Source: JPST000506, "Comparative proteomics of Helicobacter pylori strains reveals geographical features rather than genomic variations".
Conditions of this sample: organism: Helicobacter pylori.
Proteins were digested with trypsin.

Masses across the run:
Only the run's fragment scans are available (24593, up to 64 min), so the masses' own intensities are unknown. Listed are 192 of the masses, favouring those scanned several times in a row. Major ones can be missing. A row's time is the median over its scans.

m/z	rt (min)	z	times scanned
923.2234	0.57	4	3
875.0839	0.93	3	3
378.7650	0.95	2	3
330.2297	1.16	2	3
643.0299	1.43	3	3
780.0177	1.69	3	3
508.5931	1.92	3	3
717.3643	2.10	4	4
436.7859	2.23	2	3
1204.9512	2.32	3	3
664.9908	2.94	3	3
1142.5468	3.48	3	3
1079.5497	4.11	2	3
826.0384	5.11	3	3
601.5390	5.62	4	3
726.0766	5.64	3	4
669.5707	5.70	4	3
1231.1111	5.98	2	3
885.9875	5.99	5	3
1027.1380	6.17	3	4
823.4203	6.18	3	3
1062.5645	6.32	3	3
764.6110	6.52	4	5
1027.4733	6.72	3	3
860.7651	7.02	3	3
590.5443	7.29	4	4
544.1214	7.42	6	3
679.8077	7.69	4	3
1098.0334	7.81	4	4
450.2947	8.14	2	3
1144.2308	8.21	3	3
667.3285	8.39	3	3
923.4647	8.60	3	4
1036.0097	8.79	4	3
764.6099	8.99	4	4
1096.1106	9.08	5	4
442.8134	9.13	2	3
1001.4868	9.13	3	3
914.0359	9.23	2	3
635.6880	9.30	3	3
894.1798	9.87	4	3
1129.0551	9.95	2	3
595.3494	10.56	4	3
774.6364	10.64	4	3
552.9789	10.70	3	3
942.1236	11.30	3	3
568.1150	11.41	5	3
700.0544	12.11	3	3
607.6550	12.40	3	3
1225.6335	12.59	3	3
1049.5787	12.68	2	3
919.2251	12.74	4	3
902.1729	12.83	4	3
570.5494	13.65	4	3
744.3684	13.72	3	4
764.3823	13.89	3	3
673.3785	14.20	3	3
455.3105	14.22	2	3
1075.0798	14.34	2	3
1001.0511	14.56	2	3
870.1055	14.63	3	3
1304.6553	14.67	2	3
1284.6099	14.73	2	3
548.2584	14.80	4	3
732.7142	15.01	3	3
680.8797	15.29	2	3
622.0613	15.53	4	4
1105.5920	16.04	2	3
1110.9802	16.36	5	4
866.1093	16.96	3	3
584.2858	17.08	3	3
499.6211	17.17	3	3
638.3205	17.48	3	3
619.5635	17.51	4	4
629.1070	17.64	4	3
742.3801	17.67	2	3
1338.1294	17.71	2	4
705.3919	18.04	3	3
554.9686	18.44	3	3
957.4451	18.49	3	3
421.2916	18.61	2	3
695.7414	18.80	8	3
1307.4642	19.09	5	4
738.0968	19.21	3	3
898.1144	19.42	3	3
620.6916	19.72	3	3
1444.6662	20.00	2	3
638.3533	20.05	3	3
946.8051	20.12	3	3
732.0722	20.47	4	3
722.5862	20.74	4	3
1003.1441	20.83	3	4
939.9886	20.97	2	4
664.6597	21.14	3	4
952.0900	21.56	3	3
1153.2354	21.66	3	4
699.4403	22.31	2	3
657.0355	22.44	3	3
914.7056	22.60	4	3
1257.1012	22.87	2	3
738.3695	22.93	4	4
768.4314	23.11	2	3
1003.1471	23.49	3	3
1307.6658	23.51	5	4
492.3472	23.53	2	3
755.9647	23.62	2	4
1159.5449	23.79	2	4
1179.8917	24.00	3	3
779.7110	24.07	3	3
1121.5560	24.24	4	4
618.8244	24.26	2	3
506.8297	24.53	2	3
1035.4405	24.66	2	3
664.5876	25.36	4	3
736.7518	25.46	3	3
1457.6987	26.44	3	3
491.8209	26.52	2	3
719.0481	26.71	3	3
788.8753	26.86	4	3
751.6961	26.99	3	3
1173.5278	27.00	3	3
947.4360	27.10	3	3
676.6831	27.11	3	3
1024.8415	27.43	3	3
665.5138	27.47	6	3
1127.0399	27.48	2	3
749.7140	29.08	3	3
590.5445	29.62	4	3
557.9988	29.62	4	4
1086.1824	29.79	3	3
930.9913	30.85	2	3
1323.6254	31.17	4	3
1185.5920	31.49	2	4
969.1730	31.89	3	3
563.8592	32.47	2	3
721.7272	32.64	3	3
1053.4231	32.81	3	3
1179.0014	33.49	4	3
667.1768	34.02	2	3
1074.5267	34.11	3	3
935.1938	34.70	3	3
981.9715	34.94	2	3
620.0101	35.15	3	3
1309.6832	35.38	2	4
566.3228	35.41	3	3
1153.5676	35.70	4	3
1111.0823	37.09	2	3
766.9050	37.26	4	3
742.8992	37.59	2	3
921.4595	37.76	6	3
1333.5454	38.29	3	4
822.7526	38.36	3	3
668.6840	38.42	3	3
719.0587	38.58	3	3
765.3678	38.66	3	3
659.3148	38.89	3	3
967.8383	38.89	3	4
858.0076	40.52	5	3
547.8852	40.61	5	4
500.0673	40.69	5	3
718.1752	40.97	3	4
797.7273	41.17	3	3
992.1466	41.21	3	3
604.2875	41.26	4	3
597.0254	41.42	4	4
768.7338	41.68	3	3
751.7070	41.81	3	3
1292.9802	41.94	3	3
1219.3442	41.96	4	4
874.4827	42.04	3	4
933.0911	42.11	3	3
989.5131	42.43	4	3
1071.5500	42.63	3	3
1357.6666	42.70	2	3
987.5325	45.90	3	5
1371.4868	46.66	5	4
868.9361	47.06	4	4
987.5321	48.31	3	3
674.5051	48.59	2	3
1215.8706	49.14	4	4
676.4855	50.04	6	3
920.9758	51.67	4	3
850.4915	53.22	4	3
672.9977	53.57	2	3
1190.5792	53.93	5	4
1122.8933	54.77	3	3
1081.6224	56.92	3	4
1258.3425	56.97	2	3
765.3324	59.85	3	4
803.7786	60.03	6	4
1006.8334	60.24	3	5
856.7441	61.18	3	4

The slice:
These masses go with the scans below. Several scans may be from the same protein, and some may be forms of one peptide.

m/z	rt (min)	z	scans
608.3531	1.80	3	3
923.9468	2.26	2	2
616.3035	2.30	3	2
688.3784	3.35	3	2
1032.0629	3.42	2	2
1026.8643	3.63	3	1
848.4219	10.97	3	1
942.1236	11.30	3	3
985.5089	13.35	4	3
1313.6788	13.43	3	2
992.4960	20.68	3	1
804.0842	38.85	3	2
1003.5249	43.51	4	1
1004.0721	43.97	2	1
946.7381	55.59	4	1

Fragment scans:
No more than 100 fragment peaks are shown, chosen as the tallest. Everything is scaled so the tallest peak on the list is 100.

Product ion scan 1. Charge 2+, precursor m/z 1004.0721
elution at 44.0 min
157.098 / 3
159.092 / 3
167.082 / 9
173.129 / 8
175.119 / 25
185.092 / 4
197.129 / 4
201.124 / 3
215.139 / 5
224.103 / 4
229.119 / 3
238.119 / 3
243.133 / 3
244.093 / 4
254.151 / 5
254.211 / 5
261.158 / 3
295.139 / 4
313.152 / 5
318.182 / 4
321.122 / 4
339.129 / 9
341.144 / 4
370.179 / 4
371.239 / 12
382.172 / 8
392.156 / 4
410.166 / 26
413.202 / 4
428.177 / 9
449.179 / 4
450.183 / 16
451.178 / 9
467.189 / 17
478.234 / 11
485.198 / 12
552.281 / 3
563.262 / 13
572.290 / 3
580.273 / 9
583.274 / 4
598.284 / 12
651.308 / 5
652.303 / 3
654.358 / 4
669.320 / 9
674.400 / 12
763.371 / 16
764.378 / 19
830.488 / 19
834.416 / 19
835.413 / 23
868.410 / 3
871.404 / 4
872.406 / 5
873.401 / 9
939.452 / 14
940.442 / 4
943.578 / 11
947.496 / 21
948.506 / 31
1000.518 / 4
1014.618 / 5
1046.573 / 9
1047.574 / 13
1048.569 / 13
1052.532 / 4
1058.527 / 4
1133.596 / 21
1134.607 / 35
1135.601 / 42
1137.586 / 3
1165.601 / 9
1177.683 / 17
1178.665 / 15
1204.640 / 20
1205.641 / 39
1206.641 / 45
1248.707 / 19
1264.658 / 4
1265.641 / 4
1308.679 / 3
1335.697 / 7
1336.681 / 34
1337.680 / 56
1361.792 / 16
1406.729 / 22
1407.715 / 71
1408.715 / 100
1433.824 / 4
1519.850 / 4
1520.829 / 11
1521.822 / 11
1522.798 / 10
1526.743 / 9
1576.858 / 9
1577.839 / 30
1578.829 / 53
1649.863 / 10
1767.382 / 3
Fragment assignments: y1 = 175.119, b9 = 830.488, y12 = 1248.707, b12 = 1177.683, y13 = 1361.792, y3 = 371.239, y6 = 674.400, y9 = 943.578, b11-H2O = 1046.573, y16 = 1576.858, y10 = 1014.618, y15 = 1519.850, b3 = 318.182
Candidate peptides: {"GFILGSALAYALGVGFVPVR": "highly likely"}

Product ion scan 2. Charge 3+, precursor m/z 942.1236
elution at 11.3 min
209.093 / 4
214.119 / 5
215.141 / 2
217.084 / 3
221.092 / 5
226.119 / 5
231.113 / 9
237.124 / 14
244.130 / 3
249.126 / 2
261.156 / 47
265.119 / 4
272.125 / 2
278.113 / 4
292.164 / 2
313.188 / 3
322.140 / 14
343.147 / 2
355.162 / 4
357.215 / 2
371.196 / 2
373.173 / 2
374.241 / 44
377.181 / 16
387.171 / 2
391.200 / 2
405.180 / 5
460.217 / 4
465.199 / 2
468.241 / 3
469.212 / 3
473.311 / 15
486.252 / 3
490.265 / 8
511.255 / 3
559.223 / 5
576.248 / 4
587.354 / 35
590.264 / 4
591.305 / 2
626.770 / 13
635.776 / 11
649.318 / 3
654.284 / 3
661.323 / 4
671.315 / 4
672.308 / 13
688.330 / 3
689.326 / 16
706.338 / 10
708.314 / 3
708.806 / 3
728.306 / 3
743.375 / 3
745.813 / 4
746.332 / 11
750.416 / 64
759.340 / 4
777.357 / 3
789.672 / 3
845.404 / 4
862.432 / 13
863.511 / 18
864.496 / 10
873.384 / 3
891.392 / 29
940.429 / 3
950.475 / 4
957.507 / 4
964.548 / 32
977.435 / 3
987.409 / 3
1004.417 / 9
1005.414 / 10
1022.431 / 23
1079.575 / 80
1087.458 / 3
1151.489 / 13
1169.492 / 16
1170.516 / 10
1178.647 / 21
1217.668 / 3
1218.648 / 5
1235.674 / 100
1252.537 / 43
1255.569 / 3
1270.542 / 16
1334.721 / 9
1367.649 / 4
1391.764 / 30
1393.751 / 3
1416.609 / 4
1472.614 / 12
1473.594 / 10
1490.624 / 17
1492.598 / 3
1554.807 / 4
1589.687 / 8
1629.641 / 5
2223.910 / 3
Fragment assignments: y11 = 1235.674, y9 = 1079.575, y6 = 750.416, y2 = 261.156, y3 = 374.241, b12-H2O = 1252.537, y5 = 587.354, y8 = 964.548, y13 = 1391.764, b9 = 891.392, b10 = 1022.431, y10 = 1178.647, y7 = 863.511, b14 = 1490.624, b12 = 1270.542, b11 = 1169.492, int(YNV) = 377.181, b7 = 689.326, y4 = 473.311, int(TYG) = 322.140, int(TY-CO) = 237.124, b11-H2O = 1151.489, b7-NH3 = 672.308, b14-H2O = 1472.614, b14-NH3 = 1473.594, b10-NH3 = 1005.414, y12 = 1334.721, b10-H2O = 1004.417, int(FT-H2O) = 231.113, int(LYNV) = 490.265, b15 = 1589.687, int(YG) = 221.092, b6-NH3 = 559.223, int(NV) = 214.119, y11-NH3 = 1218.648, b4 = 405.180, b6 = 576.248, int(TY) = 265.119, b7-H2O = 671.315, b13-NH3 = 1416.609, int(YN) = 278.113, b8-NH3 = 759.340, y14 = 1554.807, b9-H2O = 873.384, y2-NH3 = 244.130, int(DT) = 217.084, int(GVGV) = 313.188, int(FTYG) = 469.212, y11-H2O = 1217.668, int(VGVD) = 371.196, int(TL) = 215.141, int(LYN) = 391.200, y3-NH3 = 357.215, int(GVDT) = 373.173, b4-H2O = 387.171, int(GVD) = 272.125, int(FT) = 249.126
Candidate peptides: {"VGTM[+15.9949]GNLSDMFTYGVGVDTLYNVINK": "more likely than not"}

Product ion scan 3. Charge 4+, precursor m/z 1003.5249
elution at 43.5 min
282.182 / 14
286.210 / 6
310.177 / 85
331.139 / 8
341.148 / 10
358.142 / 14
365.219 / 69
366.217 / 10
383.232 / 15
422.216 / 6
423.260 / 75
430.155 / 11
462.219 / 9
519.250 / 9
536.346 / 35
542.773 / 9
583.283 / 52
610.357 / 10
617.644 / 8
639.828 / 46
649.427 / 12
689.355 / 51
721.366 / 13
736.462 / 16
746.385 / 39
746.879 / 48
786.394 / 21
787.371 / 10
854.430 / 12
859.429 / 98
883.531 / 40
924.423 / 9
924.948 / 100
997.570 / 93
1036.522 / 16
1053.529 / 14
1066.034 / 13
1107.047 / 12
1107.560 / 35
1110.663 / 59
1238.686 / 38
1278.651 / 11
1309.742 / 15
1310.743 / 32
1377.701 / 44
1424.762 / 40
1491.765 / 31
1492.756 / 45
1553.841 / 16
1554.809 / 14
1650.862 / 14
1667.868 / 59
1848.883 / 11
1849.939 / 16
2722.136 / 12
Fragment assignments: b16 2+ = 924.948, b15 2+ = 859.429, y8 = 997.570, y2 = 310.177, y3 = 423.260, y9 = 1110.663, y14 = 1667.868, b10 2+ = 583.283, b12 2+ = 689.355, b13 2+ isotope = 746.879, b11 2+ = 639.828, b13 isotope = 1492.756, b12 = 1377.701, y12 = 1424.762, y7 = 883.531, b13 2+ = 746.385, y4 = 536.346, b20-NH3 2+ = 1107.560, b13 = 1491.765, b14-NH3 2+ = 786.394, y13 = 1553.841, b9 = 1036.522, y6 = 736.462, y11 = 1309.742, int(PLAT) = 383.232, y14-NH3 = 1650.862, int(PEM) = 358.142, int(PLA) = 282.182, b20-H2O 2+ = 1107.047, y5 = 649.427, b16 = 1848.883, b11 = 1278.651, int(NEDA) = 430.155, int(PLATIN) = 610.357, int(NPE) = 341.148, b8 2+ = 462.219
Candidate peptides: {"ARDLNSEHIEIVNPEMPLATINEDAQLNFSLIIYK": "highly likely"}

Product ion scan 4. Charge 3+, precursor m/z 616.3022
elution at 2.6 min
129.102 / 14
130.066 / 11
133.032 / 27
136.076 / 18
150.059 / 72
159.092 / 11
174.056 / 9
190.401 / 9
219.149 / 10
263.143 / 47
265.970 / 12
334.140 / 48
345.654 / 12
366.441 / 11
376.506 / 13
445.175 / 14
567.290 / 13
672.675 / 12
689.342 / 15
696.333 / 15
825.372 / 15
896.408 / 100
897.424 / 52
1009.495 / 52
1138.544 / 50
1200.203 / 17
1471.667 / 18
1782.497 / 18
Fragment assignments: b8 = 896.408, y1 = 150.059, b9 = 1009.495, b10 = 1138.544, int(FAD) = 334.140, y2 = 263.143, b13 = 1471.667, b6 = 696.333, b7 = 825.372, b5 = 567.290
Candidate peptides: {"TTHNIEEAIEFADILM": "almost certain"}

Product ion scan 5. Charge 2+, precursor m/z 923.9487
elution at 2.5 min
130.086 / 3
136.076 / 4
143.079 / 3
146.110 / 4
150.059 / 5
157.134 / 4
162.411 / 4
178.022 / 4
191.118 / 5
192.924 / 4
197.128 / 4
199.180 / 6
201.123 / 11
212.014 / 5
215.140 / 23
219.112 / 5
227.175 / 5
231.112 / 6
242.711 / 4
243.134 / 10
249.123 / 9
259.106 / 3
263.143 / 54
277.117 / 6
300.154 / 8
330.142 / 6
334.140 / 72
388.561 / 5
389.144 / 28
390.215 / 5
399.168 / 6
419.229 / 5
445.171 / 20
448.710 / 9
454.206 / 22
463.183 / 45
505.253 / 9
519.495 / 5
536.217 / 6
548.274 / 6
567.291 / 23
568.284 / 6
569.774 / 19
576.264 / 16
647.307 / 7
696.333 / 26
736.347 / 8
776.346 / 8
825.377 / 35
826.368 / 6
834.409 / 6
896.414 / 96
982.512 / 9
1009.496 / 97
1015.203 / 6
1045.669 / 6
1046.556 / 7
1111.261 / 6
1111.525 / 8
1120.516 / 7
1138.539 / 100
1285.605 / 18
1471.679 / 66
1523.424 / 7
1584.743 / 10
The same neutral mass as scan 4, at another charge and at about the same time. Recurring here: scan 4's b6, b7, b8, b9, b10, b13, y1 and y2.
Fragment assignments: b10 = 1138.539, b9 = 1009.496, b8 = 896.414, int(FAD) = 334.140, b13 = 1471.679, y2 = 263.143, int(EFAD) = 463.183, b7 = 825.377, b6 = 696.333, b5 = 567.291, int(IE-CO) = 215.140, b4 = 454.206, b10 2+ = 569.774, b11 = 1285.605, b14 = 1584.743, int(IE) = 243.134, b8 2+ = 448.710, int(EF-CO) = 249.123, b9 2+ = 505.253, b13 2+ = 736.347, int(ADI) = 300.154, int(IL-CO) = 199.180, int(EF) = 277.117, int(IL) = 227.175, int(FA) = 219.112, y1 = 150.059, int(FA-CO) = 191.118
Candidate peptides: {"TTHNIEEAIEFADILM": "almost certain"}

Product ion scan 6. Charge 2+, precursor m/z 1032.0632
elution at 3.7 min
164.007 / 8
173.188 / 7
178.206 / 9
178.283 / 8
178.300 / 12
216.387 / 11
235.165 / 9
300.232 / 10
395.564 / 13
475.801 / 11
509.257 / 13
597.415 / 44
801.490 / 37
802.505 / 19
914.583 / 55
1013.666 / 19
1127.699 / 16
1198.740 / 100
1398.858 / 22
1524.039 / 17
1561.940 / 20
Fragment assignments: y11 = 1198.740, y8 = 914.583, y5 = 597.415, y7 = 801.490, y13 = 1398.858, y14 = 1561.940, y9 = 1013.666, y10 = 1127.699
Candidate peptides: {"SVDEAYSIANVIGFPIIVR": "highly likely"}

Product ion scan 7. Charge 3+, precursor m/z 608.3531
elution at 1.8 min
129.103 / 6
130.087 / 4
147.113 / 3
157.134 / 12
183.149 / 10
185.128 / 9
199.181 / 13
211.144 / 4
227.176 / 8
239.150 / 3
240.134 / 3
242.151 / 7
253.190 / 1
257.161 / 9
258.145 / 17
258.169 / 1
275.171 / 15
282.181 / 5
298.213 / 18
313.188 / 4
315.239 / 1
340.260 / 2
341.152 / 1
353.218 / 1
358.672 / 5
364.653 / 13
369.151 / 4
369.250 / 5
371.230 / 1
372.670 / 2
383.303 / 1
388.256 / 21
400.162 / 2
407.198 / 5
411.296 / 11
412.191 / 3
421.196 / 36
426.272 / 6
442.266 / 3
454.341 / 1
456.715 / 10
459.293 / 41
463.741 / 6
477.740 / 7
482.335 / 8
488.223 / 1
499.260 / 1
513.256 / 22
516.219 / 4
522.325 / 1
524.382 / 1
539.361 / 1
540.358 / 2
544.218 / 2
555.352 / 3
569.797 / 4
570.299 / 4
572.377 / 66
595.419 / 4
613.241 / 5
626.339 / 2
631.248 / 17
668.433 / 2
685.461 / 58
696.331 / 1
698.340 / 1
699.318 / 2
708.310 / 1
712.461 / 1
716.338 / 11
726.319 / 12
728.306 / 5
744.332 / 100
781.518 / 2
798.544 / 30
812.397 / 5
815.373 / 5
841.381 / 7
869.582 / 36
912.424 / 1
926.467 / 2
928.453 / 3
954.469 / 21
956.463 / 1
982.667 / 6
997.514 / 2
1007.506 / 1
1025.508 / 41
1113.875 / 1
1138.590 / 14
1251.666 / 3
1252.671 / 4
Fragment assignments: b7 = 744.332, y5 = 572.377, y6 = 685.461, b10 = 1025.508, y4 = 459.293, b8 2+ = 421.196, y8 = 869.582, y7 = 798.544, b10 2+ = 513.256, y3 = 388.256, b9 = 954.469, int(IAL) = 298.213, b6 = 631.248, y2-NH3 = 258.145, y2 = 275.171, b11 = 1138.590, int(LL-CO) = 199.181, int(IA-CO) = 157.134, b7-H2O = 726.319, a7 = 716.338, int(IALL) = 411.296, int(LP-CO) = 183.149, int(IA) = 185.128, y2-H2O = 257.161, int(LL) = 227.176, b9 2+ = 477.740, int(LQ) = 242.151, b8 = 841.381, y9 = 982.667, y1-H2O = 129.103, int(IALQ) = 426.272, b6-H2O = 613.241, int(PIA) = 282.181, b11 2+ isotope = 570.299, int(ALQ) = 313.188, y1-NH3 = 130.087, b12 isotope = 1252.671, b11 2+ = 569.797, int(LP) = 211.144, b4 = 369.151, b5 = 516.219, y5-NH3 = 555.352, b8-H2O 2+ = 412.191, y1 = 147.113, y4-NH3 = 442.266, b12 = 1251.666, b7 2+ = 372.670, int(LLI) = 340.260, a10 = 997.514, y7-NH3 = 781.518, y10 2+ = 540.358, y6-NH3 = 668.433, b12 2+ = 626.339, int(HFD) = 400.162, a5 = 488.223, y3-NH3 = 371.230
Candidate peptides: {"SGSHFDLPIALLIALQK": "almost certain"}

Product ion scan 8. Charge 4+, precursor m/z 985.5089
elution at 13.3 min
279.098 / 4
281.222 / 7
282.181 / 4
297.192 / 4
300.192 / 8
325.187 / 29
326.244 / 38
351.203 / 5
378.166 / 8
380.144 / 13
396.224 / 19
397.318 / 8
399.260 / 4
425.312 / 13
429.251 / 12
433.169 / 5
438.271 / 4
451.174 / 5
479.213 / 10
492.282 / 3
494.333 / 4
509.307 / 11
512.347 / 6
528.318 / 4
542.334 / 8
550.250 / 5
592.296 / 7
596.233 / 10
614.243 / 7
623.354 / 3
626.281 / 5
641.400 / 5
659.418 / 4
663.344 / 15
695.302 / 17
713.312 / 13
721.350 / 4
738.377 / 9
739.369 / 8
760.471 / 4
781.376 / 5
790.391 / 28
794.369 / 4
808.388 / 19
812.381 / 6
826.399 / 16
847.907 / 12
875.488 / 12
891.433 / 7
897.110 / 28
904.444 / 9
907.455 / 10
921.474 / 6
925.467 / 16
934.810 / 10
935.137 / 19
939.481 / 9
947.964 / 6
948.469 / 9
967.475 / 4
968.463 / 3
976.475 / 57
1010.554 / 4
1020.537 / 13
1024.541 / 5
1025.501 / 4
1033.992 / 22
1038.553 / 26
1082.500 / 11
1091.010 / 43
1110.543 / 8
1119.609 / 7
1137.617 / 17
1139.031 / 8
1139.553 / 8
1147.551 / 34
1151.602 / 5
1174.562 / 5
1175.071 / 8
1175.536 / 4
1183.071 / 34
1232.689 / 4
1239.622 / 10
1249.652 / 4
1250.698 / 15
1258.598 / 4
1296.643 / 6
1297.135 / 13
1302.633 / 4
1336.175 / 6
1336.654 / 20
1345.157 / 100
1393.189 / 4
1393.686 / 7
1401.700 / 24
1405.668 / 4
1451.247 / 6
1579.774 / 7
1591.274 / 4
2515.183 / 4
Fragment assignments: y23 2+ = 1345.157, y16 2+ = 976.475, y18 2+ = 1091.010, b3 = 326.244, y20 2+ = 1183.071, y19 2+ = 1147.551, int(LPN) = 325.187, y23 3+ = 897.110, y12 2+ = 790.391, b9 = 1038.553, y24 2+ = 1401.700, y17 2+ = 1033.992, y23-NH3 2+ = 1336.654, int(PNLA) = 396.224, y24 3+ isotope = 935.137, b10 = 1137.617, b11 = 1250.698, y5 = 663.344, b9-H2O = 1020.537, int(TDY) = 380.144, b4 = 425.312, y22 2+ isotope = 1297.135, y13 2+ = 847.907, b8 = 875.488, int(PNLAL) = 509.307, y18-NH3 2+ = 1082.500, int(TDYV) = 479.213, y21 2+ = 1239.622, y24 3+ = 934.810, y7-NH3 = 939.481, y14 2+ = 904.444, y15 2+ isotope = 948.469, int(DYV) = 378.166, int(IVS) = 300.192, y20-NH3 2+ isotope = 1175.071, y19-NH3 2+ = 1139.031, a4 = 397.318, b10-H2O = 1119.609, y12 = 1579.774, y24-NH3 2+ isotope = 1393.686, b5 = 512.347, y22 2+ = 1296.643, y25 2+ = 1451.247, y23-H2O 2+ = 1336.175, y15 2+ = 947.964, b6-H2O = 641.400, y20-NH3 2+ = 1174.562, y12-H2O 2+ = 781.376, int(IVS-H2O) = 282.181, y16-H2O 2+ = 967.475, int(DY) = 279.098, int(VIVS) = 399.260, a9 = 1010.554, b11-H2O = 1232.689, b6 = 659.418, int(LPNL) = 438.271, b7 = 760.471, b5-H2O = 494.333, y24-NH3 2+ = 1393.189, int(PNLALN) = 623.354
Candidate peptides: {"LVIVSFTDYVLPNLALNDGSLDANYFQHRPYLDR": "almost certain"}

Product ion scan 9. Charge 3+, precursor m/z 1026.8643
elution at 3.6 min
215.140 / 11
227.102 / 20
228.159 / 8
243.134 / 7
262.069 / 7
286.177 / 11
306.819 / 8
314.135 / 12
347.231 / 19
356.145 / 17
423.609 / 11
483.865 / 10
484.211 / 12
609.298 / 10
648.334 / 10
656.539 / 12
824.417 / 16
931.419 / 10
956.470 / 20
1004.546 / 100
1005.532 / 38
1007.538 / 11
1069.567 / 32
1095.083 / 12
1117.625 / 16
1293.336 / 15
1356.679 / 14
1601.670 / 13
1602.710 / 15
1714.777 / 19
Fragment assignments: no assignments
Candidate peptides: unidentified

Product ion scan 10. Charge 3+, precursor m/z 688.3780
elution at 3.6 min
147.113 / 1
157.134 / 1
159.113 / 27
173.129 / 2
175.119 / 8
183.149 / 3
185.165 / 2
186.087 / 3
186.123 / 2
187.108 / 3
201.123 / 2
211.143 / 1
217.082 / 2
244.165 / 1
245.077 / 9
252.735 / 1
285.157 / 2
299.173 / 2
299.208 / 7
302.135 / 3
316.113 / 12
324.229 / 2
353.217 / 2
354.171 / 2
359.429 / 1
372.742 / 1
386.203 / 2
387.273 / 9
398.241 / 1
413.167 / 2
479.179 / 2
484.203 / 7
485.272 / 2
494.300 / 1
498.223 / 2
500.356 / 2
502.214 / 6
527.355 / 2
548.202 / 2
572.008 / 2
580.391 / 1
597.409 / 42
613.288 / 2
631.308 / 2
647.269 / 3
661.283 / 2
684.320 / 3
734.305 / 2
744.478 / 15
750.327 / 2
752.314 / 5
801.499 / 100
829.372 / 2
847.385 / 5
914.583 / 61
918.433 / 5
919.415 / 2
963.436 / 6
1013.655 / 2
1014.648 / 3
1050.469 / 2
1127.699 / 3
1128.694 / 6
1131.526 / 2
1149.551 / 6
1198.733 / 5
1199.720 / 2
The same neutral mass as scan 6, at another charge and at about the same time. The peaks in common include that scan's y5, y7, y8, y9, y10 and y11.
Fragment assignments: y7 = 801.499, y8 = 914.583, y5 = 597.409, a2 = 159.113, y6 = 744.478, int(DEA) = 316.113, y3 = 387.273, int(DE) = 245.077, y1 = 175.119, y5 2+ = 299.208, b5-H2O = 484.203, b11 = 1149.551, b5 = 502.214, b8-H2O = 847.385, b7 = 752.314, y11 = 1198.733, b2 = 187.108, b3 = 302.135, y10 = 1127.699, b6-H2O = 647.269, int(AN) = 186.087, int(PI-CO) = 183.149, y9 = 1013.655, b11-H2O = 1131.526, y4 = 500.356, b7-H2O = 734.305, int(DEAY) = 479.179, b10 = 1050.469, int(DE-CO) = 217.082, int(SI-CO) = 173.129, int(SI) = 201.123, int(PII) = 324.229, b4-H2O = 413.167, int(IAN) = 299.173, int(ANV) = 285.157, int(SIAN) = 386.203, int(IANV) = 398.241, int(PI) = 211.143, y6 2+ = 372.742
Candidate peptides: {"SVDEAYSIANVIGFPIIVR": "almost certain"}

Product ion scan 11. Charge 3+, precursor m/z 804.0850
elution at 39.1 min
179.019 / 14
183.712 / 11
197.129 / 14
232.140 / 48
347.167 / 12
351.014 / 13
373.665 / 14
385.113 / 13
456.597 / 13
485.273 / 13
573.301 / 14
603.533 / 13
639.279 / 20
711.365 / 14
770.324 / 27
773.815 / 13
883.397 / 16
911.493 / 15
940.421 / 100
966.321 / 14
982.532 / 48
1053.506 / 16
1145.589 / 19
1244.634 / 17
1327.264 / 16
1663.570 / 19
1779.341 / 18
Fragment assignments: y8 = 940.421, b10 = 982.532, y2 = 232.140, y6 = 770.324, y5 = 639.279, b11 = 1145.589, b12 = 1244.634, y9 = 1053.506, y7 = 883.397, b9 = 911.493, b11 2+ = 573.301, y3 = 347.167
Candidate peptides: {"SAIKDGEPLAYVLLGIMYEN[+0.9840]GR": "almost certain"}

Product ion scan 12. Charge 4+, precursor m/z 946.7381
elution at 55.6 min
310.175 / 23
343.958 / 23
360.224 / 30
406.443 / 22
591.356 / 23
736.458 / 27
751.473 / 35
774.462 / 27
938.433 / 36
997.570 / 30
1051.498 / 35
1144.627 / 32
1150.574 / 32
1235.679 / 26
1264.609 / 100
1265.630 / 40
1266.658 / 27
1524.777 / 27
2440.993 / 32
Against scan 3, this peptide measures about 227.15 Da lighter. The peaks in common include scan 3's y2, y6 and y8. Moved by the same mass: that scan's b11 to 1051.498 (b9 here), b12 to 1150.574 (b10 here), b13 to 1264.609 (b11 here).
Fragment assignments: b11 = 1264.609, b8 = 938.433, b9 = 1051.498, b10 = 1150.574, y8 = 997.570, y6-NH3 2+ = 360.224, y6 = 736.458, y2 = 310.175
Candidate peptides: {"DLNSEHIEIVNPEMPLATINEDAQLNFSLIIYK": "about even"}

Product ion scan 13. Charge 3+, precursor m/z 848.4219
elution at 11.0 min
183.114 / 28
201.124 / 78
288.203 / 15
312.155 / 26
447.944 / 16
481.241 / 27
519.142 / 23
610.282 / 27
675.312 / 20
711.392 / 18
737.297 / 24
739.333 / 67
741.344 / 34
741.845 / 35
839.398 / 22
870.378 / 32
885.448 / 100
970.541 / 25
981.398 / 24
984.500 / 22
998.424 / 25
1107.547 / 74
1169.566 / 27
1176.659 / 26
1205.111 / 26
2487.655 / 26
Fragment assignments: b2 = 201.124, y18 2+ = 1107.547, y6 = 739.333, y7 = 870.378, b2-H2O = 183.114, y4 = 481.241, y5 = 610.282, b3-H2O = 312.155, y8 = 998.424, y8-NH3 = 981.398
Candidate peptides: {"LSEPFLDRIDLFVQMEEGNYK": "highly likely"}

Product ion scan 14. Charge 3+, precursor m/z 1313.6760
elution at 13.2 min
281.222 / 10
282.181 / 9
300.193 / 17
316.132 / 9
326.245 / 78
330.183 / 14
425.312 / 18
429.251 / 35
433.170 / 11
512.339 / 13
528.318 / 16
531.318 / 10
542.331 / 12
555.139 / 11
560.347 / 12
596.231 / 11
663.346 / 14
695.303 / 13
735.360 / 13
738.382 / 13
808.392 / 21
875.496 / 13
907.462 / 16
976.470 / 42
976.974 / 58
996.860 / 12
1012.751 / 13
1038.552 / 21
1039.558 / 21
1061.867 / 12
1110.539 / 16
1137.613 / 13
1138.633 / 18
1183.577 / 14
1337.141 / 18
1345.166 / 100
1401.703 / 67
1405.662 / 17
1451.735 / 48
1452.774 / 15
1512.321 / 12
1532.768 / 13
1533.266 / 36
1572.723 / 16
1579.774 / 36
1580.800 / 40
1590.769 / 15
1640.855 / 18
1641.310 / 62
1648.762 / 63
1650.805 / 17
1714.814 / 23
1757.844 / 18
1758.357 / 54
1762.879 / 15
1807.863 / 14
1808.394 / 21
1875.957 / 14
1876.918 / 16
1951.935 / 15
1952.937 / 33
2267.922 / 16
The same neutral mass as scan 8, in a different charge state and at about the same time. The peaks in common include scan 8's b8, b9, b10, y5, y12, y16 2+, y23 2+ and y24 2+.
Fragment assignments: y23 2+ = 1345.166, b3 = 326.245, y24 2+ = 1401.703, y16 2+ isotope = 976.974, y30 2+ isotope = 1758.357, y16 2+ = 976.470, y12 = 1579.774, y26 2+ isotope = 1533.266, y16 isotope = 1952.937, b9 isotope = 1039.558, b9 = 1038.552, y30 2+ = 1757.844, b4 = 425.312, int(IVS) = 300.193, y15-H2O = 1876.918, y16 = 1951.935, y14 = 1807.863, y5 = 663.346, y26 2+ = 1532.768, b10 = 1137.613, b5 = 512.339, b8 = 875.496, int(IVS-H2O) = 282.181
Candidate peptides: {"LVIVSFTDYVLPNLALNDGSLDANYFQHRPYLDR": "highly likely"}

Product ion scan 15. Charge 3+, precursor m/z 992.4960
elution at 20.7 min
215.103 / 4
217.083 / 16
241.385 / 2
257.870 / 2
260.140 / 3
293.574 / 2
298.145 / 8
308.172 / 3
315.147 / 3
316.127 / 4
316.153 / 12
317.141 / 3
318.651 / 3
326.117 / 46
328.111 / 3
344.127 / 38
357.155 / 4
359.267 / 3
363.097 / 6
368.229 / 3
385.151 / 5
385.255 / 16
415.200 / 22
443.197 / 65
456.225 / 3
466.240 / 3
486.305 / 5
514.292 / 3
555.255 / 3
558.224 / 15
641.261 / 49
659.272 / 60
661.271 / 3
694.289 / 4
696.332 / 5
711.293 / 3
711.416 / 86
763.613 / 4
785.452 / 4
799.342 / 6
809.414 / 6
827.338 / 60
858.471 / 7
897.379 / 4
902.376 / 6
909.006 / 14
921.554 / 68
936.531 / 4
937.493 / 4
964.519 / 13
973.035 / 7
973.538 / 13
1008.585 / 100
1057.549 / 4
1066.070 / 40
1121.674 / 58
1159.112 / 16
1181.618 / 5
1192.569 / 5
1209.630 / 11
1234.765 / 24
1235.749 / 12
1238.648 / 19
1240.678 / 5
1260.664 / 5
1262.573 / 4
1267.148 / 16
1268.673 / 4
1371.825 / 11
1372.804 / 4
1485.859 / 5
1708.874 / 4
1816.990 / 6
Fragment assignments: no assignments
Candidate peptides: unassigned

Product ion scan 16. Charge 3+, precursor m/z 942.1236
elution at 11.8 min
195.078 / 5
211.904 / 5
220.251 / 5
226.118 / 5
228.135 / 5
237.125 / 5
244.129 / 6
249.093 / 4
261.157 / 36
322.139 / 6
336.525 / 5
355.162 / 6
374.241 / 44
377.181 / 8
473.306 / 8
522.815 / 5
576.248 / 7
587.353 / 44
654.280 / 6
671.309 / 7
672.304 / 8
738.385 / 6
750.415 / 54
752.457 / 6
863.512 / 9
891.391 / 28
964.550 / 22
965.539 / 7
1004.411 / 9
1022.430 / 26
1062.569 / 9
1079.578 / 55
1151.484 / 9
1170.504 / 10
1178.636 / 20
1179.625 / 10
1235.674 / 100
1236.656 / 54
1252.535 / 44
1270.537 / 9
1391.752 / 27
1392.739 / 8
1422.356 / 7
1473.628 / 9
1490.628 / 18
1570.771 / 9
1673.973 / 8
Fragment assignments: y11 = 1235.674, y9 = 1079.578, y6 = 750.415, y5 = 587.353, b12-H2O = 1252.535, y3 = 374.241, y2 = 261.157, b9 = 891.391, y13 = 1391.752, b10 = 1022.430, y8 = 964.550, y10 = 1178.636, b14 = 1490.628, b11-H2O = 1151.484, b12 = 1270.537, b14-NH3 = 1473.628, y7 = 863.512, b10-H2O = 1004.411, int(YNV) = 377.181, b7-NH3 = 672.304, y4 = 473.306, b7-H2O = 671.309, b6 = 576.248, int(TYG) = 322.139, y2-NH3 = 244.129, int(NL) = 228.135, int(TM[+15.9949]) = 249.093
Candidate peptides: {"VGTM[+15.9949]GNLSDMFTYGVGVDTLYNVINK": "more likely than not"}

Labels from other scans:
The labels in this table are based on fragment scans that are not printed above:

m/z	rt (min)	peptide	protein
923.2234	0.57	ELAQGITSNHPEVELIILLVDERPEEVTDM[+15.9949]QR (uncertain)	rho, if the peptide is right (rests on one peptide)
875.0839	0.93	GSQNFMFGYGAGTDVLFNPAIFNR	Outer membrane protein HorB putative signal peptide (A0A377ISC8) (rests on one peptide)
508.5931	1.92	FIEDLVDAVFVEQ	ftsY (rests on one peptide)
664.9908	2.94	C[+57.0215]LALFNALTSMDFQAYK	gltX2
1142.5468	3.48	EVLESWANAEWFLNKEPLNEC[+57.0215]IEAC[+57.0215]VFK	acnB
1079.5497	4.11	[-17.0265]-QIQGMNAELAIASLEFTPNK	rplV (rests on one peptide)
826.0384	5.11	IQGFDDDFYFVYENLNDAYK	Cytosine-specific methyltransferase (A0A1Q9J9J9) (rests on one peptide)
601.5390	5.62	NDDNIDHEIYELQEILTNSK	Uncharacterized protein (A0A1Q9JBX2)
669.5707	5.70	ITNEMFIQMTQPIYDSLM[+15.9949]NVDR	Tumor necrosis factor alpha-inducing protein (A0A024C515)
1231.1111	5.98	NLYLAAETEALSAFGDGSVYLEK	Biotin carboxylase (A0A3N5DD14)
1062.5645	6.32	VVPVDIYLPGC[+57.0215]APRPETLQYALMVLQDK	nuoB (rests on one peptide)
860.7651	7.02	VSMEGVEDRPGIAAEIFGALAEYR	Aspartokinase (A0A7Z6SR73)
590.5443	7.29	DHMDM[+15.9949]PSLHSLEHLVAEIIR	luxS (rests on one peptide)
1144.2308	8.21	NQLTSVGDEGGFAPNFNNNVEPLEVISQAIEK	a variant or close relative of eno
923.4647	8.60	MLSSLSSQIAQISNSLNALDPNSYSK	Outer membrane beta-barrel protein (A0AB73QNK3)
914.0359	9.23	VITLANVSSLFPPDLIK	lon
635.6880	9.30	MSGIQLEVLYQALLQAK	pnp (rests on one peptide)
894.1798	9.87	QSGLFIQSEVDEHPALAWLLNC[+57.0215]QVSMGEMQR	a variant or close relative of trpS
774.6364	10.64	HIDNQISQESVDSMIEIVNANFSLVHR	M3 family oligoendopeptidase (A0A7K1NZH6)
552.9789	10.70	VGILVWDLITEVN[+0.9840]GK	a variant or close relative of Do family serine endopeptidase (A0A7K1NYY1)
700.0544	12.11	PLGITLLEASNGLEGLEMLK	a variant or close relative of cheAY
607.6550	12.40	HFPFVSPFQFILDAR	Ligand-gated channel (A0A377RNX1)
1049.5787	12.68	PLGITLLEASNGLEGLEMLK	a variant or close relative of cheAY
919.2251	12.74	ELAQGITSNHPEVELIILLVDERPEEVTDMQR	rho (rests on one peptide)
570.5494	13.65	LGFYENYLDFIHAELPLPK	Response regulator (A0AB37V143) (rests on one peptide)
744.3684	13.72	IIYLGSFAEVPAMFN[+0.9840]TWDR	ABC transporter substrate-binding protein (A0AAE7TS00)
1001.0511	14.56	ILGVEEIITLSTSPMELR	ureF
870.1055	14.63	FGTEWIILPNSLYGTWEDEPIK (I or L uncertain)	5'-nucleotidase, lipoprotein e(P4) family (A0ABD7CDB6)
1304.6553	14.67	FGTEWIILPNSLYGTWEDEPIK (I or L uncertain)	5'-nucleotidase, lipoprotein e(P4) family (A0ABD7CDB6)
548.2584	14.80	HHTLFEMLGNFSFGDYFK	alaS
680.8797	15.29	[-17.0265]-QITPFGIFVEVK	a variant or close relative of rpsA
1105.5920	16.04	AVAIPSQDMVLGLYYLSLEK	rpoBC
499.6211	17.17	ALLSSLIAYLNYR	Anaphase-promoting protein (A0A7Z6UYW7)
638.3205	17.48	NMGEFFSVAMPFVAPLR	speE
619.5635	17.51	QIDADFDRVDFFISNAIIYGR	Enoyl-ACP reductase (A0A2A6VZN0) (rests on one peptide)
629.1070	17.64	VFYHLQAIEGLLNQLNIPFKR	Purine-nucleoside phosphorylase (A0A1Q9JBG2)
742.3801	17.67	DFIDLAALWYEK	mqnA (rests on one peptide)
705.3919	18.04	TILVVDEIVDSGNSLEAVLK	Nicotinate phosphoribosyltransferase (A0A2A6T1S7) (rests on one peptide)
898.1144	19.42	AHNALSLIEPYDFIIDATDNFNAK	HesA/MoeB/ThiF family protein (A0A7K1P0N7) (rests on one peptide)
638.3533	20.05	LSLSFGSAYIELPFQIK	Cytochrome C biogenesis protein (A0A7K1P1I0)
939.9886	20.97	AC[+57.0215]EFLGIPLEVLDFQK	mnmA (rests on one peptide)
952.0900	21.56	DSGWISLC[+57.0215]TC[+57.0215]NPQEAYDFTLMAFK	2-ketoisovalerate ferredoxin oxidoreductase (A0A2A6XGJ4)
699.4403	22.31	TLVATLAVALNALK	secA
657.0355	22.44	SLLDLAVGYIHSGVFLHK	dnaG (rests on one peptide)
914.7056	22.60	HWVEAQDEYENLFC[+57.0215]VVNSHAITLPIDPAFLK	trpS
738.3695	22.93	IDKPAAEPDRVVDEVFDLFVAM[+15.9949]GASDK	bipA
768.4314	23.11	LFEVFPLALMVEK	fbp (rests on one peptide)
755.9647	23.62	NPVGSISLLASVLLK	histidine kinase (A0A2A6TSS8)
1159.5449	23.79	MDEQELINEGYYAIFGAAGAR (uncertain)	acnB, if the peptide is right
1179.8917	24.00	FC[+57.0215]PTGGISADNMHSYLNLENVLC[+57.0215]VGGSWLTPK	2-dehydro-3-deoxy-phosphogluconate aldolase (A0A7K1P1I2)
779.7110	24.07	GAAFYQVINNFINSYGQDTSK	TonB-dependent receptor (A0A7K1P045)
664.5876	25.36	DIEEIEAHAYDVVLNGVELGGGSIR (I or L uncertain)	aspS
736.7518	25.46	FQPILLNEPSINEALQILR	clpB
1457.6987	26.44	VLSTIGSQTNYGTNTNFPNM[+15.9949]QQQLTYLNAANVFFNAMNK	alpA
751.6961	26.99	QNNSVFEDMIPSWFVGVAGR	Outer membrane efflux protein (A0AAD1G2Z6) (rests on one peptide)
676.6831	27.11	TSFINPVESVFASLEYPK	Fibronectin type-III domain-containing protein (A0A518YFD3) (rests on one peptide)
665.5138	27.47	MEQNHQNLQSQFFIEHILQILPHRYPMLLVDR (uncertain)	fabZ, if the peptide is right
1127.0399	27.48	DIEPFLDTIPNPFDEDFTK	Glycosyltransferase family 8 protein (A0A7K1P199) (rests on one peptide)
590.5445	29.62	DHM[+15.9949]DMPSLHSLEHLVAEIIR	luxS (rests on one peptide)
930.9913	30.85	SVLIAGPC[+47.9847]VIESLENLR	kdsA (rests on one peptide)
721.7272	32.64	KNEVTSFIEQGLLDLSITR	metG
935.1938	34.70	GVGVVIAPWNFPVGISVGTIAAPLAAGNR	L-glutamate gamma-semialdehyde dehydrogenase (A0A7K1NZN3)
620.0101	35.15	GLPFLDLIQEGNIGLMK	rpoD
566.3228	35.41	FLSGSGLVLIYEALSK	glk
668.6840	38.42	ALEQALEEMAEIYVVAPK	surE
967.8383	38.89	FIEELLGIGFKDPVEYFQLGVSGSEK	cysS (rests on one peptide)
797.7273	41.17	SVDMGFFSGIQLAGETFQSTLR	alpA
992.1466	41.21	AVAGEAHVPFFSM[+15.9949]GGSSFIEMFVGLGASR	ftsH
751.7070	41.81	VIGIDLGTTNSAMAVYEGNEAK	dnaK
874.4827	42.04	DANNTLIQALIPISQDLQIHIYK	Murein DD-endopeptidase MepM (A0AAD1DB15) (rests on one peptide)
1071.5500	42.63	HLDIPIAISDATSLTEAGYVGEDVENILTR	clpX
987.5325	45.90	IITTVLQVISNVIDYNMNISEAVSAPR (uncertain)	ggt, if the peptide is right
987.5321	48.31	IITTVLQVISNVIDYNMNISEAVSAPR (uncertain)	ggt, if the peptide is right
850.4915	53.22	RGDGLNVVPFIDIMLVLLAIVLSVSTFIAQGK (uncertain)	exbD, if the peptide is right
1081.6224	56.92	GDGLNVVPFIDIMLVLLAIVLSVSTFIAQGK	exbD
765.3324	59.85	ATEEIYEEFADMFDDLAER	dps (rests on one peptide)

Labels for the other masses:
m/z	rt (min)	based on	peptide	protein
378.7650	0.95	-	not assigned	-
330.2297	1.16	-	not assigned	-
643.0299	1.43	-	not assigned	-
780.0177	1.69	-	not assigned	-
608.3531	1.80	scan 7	SGSHFDLPIALLIALQK	YifB family Mg chelatase-like AAA ATPase (A0AAW8XEB4)
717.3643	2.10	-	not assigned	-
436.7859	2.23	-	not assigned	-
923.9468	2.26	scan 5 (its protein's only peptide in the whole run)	TTHNIEEAIEFADILM	pyrB (rests on one peptide)
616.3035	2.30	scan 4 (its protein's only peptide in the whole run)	TTHNIEEAIEFADILM	pyrB (rests on one peptide)
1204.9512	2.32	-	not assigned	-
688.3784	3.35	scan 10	SVDEAYSIANVIGFPIIVR	carB
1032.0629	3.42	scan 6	SVDEAYSIANVIGFPIIVR	carB
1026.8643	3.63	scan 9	not assigned	-
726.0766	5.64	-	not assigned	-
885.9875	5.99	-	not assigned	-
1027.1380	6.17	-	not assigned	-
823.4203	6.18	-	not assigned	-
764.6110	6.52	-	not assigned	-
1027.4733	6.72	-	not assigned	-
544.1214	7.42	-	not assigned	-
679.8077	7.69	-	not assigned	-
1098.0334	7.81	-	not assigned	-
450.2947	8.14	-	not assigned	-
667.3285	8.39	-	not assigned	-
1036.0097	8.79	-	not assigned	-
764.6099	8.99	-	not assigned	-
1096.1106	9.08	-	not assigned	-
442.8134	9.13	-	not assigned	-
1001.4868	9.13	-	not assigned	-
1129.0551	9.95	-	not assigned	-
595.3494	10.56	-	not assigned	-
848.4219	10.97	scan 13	LSEPFLDRIDLFVQMEEGNYK	YifB family Mg chelatase-like AAA ATPase (A0AAW8XEB4)
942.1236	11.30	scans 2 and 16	VGTM[+15.9949]GNLSDMFTYGVGVDTLYNVINK (uncertain)	-
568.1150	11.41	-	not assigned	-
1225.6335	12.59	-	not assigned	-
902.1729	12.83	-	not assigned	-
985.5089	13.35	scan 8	LVIVSFTDYVLPNLALNDGSLDANYFQHRPYLDR	Lipoprotein (A0AAC8N3Q8)
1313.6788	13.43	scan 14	LVIVSFTDYVLPNLALNDGSLDANYFQHRPYLDR	Lipoprotein (A0AAC8N3Q8)
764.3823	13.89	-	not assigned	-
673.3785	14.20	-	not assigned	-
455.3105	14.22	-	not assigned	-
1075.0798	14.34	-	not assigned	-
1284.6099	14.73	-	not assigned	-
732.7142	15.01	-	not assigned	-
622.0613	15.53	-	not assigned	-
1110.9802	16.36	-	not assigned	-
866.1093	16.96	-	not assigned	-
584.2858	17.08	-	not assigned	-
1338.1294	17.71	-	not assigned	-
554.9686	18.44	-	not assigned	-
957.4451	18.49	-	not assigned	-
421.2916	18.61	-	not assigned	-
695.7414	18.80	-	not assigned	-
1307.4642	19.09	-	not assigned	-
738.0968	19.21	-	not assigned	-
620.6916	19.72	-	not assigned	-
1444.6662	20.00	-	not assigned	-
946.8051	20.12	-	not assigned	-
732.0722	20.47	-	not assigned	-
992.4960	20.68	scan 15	not assigned	-
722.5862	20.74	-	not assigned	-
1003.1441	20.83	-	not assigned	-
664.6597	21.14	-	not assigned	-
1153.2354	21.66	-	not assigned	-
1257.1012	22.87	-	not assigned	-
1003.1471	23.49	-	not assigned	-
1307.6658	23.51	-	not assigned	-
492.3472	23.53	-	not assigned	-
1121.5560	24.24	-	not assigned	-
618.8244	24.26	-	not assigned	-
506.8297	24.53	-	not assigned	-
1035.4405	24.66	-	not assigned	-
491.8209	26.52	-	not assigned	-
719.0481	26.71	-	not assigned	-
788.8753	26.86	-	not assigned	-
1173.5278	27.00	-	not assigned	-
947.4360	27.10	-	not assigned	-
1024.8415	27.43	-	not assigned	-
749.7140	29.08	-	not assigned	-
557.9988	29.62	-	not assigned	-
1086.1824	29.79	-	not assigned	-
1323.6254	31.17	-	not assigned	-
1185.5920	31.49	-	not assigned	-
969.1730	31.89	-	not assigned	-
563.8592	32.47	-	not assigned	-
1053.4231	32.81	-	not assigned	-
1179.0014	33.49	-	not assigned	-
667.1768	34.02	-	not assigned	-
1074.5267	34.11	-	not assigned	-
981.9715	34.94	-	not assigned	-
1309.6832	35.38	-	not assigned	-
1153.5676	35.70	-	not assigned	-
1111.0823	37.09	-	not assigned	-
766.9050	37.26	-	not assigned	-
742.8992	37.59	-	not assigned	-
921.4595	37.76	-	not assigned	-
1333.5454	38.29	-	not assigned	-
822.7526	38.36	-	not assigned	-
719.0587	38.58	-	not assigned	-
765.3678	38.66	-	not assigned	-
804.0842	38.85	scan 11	SAIKDGEPLAYVLLGIMYEN[+0.9840]GR	beta-lactamase (A0AB36KBJ5) (or a close relative)
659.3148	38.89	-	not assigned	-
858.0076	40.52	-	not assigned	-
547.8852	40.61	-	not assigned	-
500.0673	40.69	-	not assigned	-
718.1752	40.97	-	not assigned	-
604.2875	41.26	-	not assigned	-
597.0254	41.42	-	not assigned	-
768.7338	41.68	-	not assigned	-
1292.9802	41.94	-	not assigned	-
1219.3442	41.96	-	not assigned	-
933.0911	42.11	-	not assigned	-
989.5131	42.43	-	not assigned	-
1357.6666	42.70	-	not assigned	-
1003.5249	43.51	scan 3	ARDLNSEHIEIVNPEMPLATINEDAQLNFSLIIYK	rpoA
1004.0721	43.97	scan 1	GFILGSALAYALGVGFVPVR	apt
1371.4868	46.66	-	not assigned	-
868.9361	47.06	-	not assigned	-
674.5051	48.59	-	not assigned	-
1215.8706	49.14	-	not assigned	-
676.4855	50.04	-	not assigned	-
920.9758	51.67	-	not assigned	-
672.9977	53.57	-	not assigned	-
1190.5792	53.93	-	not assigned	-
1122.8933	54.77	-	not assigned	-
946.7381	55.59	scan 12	DLNSEHIEIVNPEMPLATINEDAQLNFSLIIYK (uncertain)	rpoA, if the peptide is right
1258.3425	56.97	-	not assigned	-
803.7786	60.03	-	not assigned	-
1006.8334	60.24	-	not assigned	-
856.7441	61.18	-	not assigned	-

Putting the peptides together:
- Scans 7 and 13: 2 peptides of YifB family Mg chelatase-like AAA ATPase (RGC53_02545, A0AAW8XEB4). These scans cover residues 76-92 and 384-404 of its 506 residues.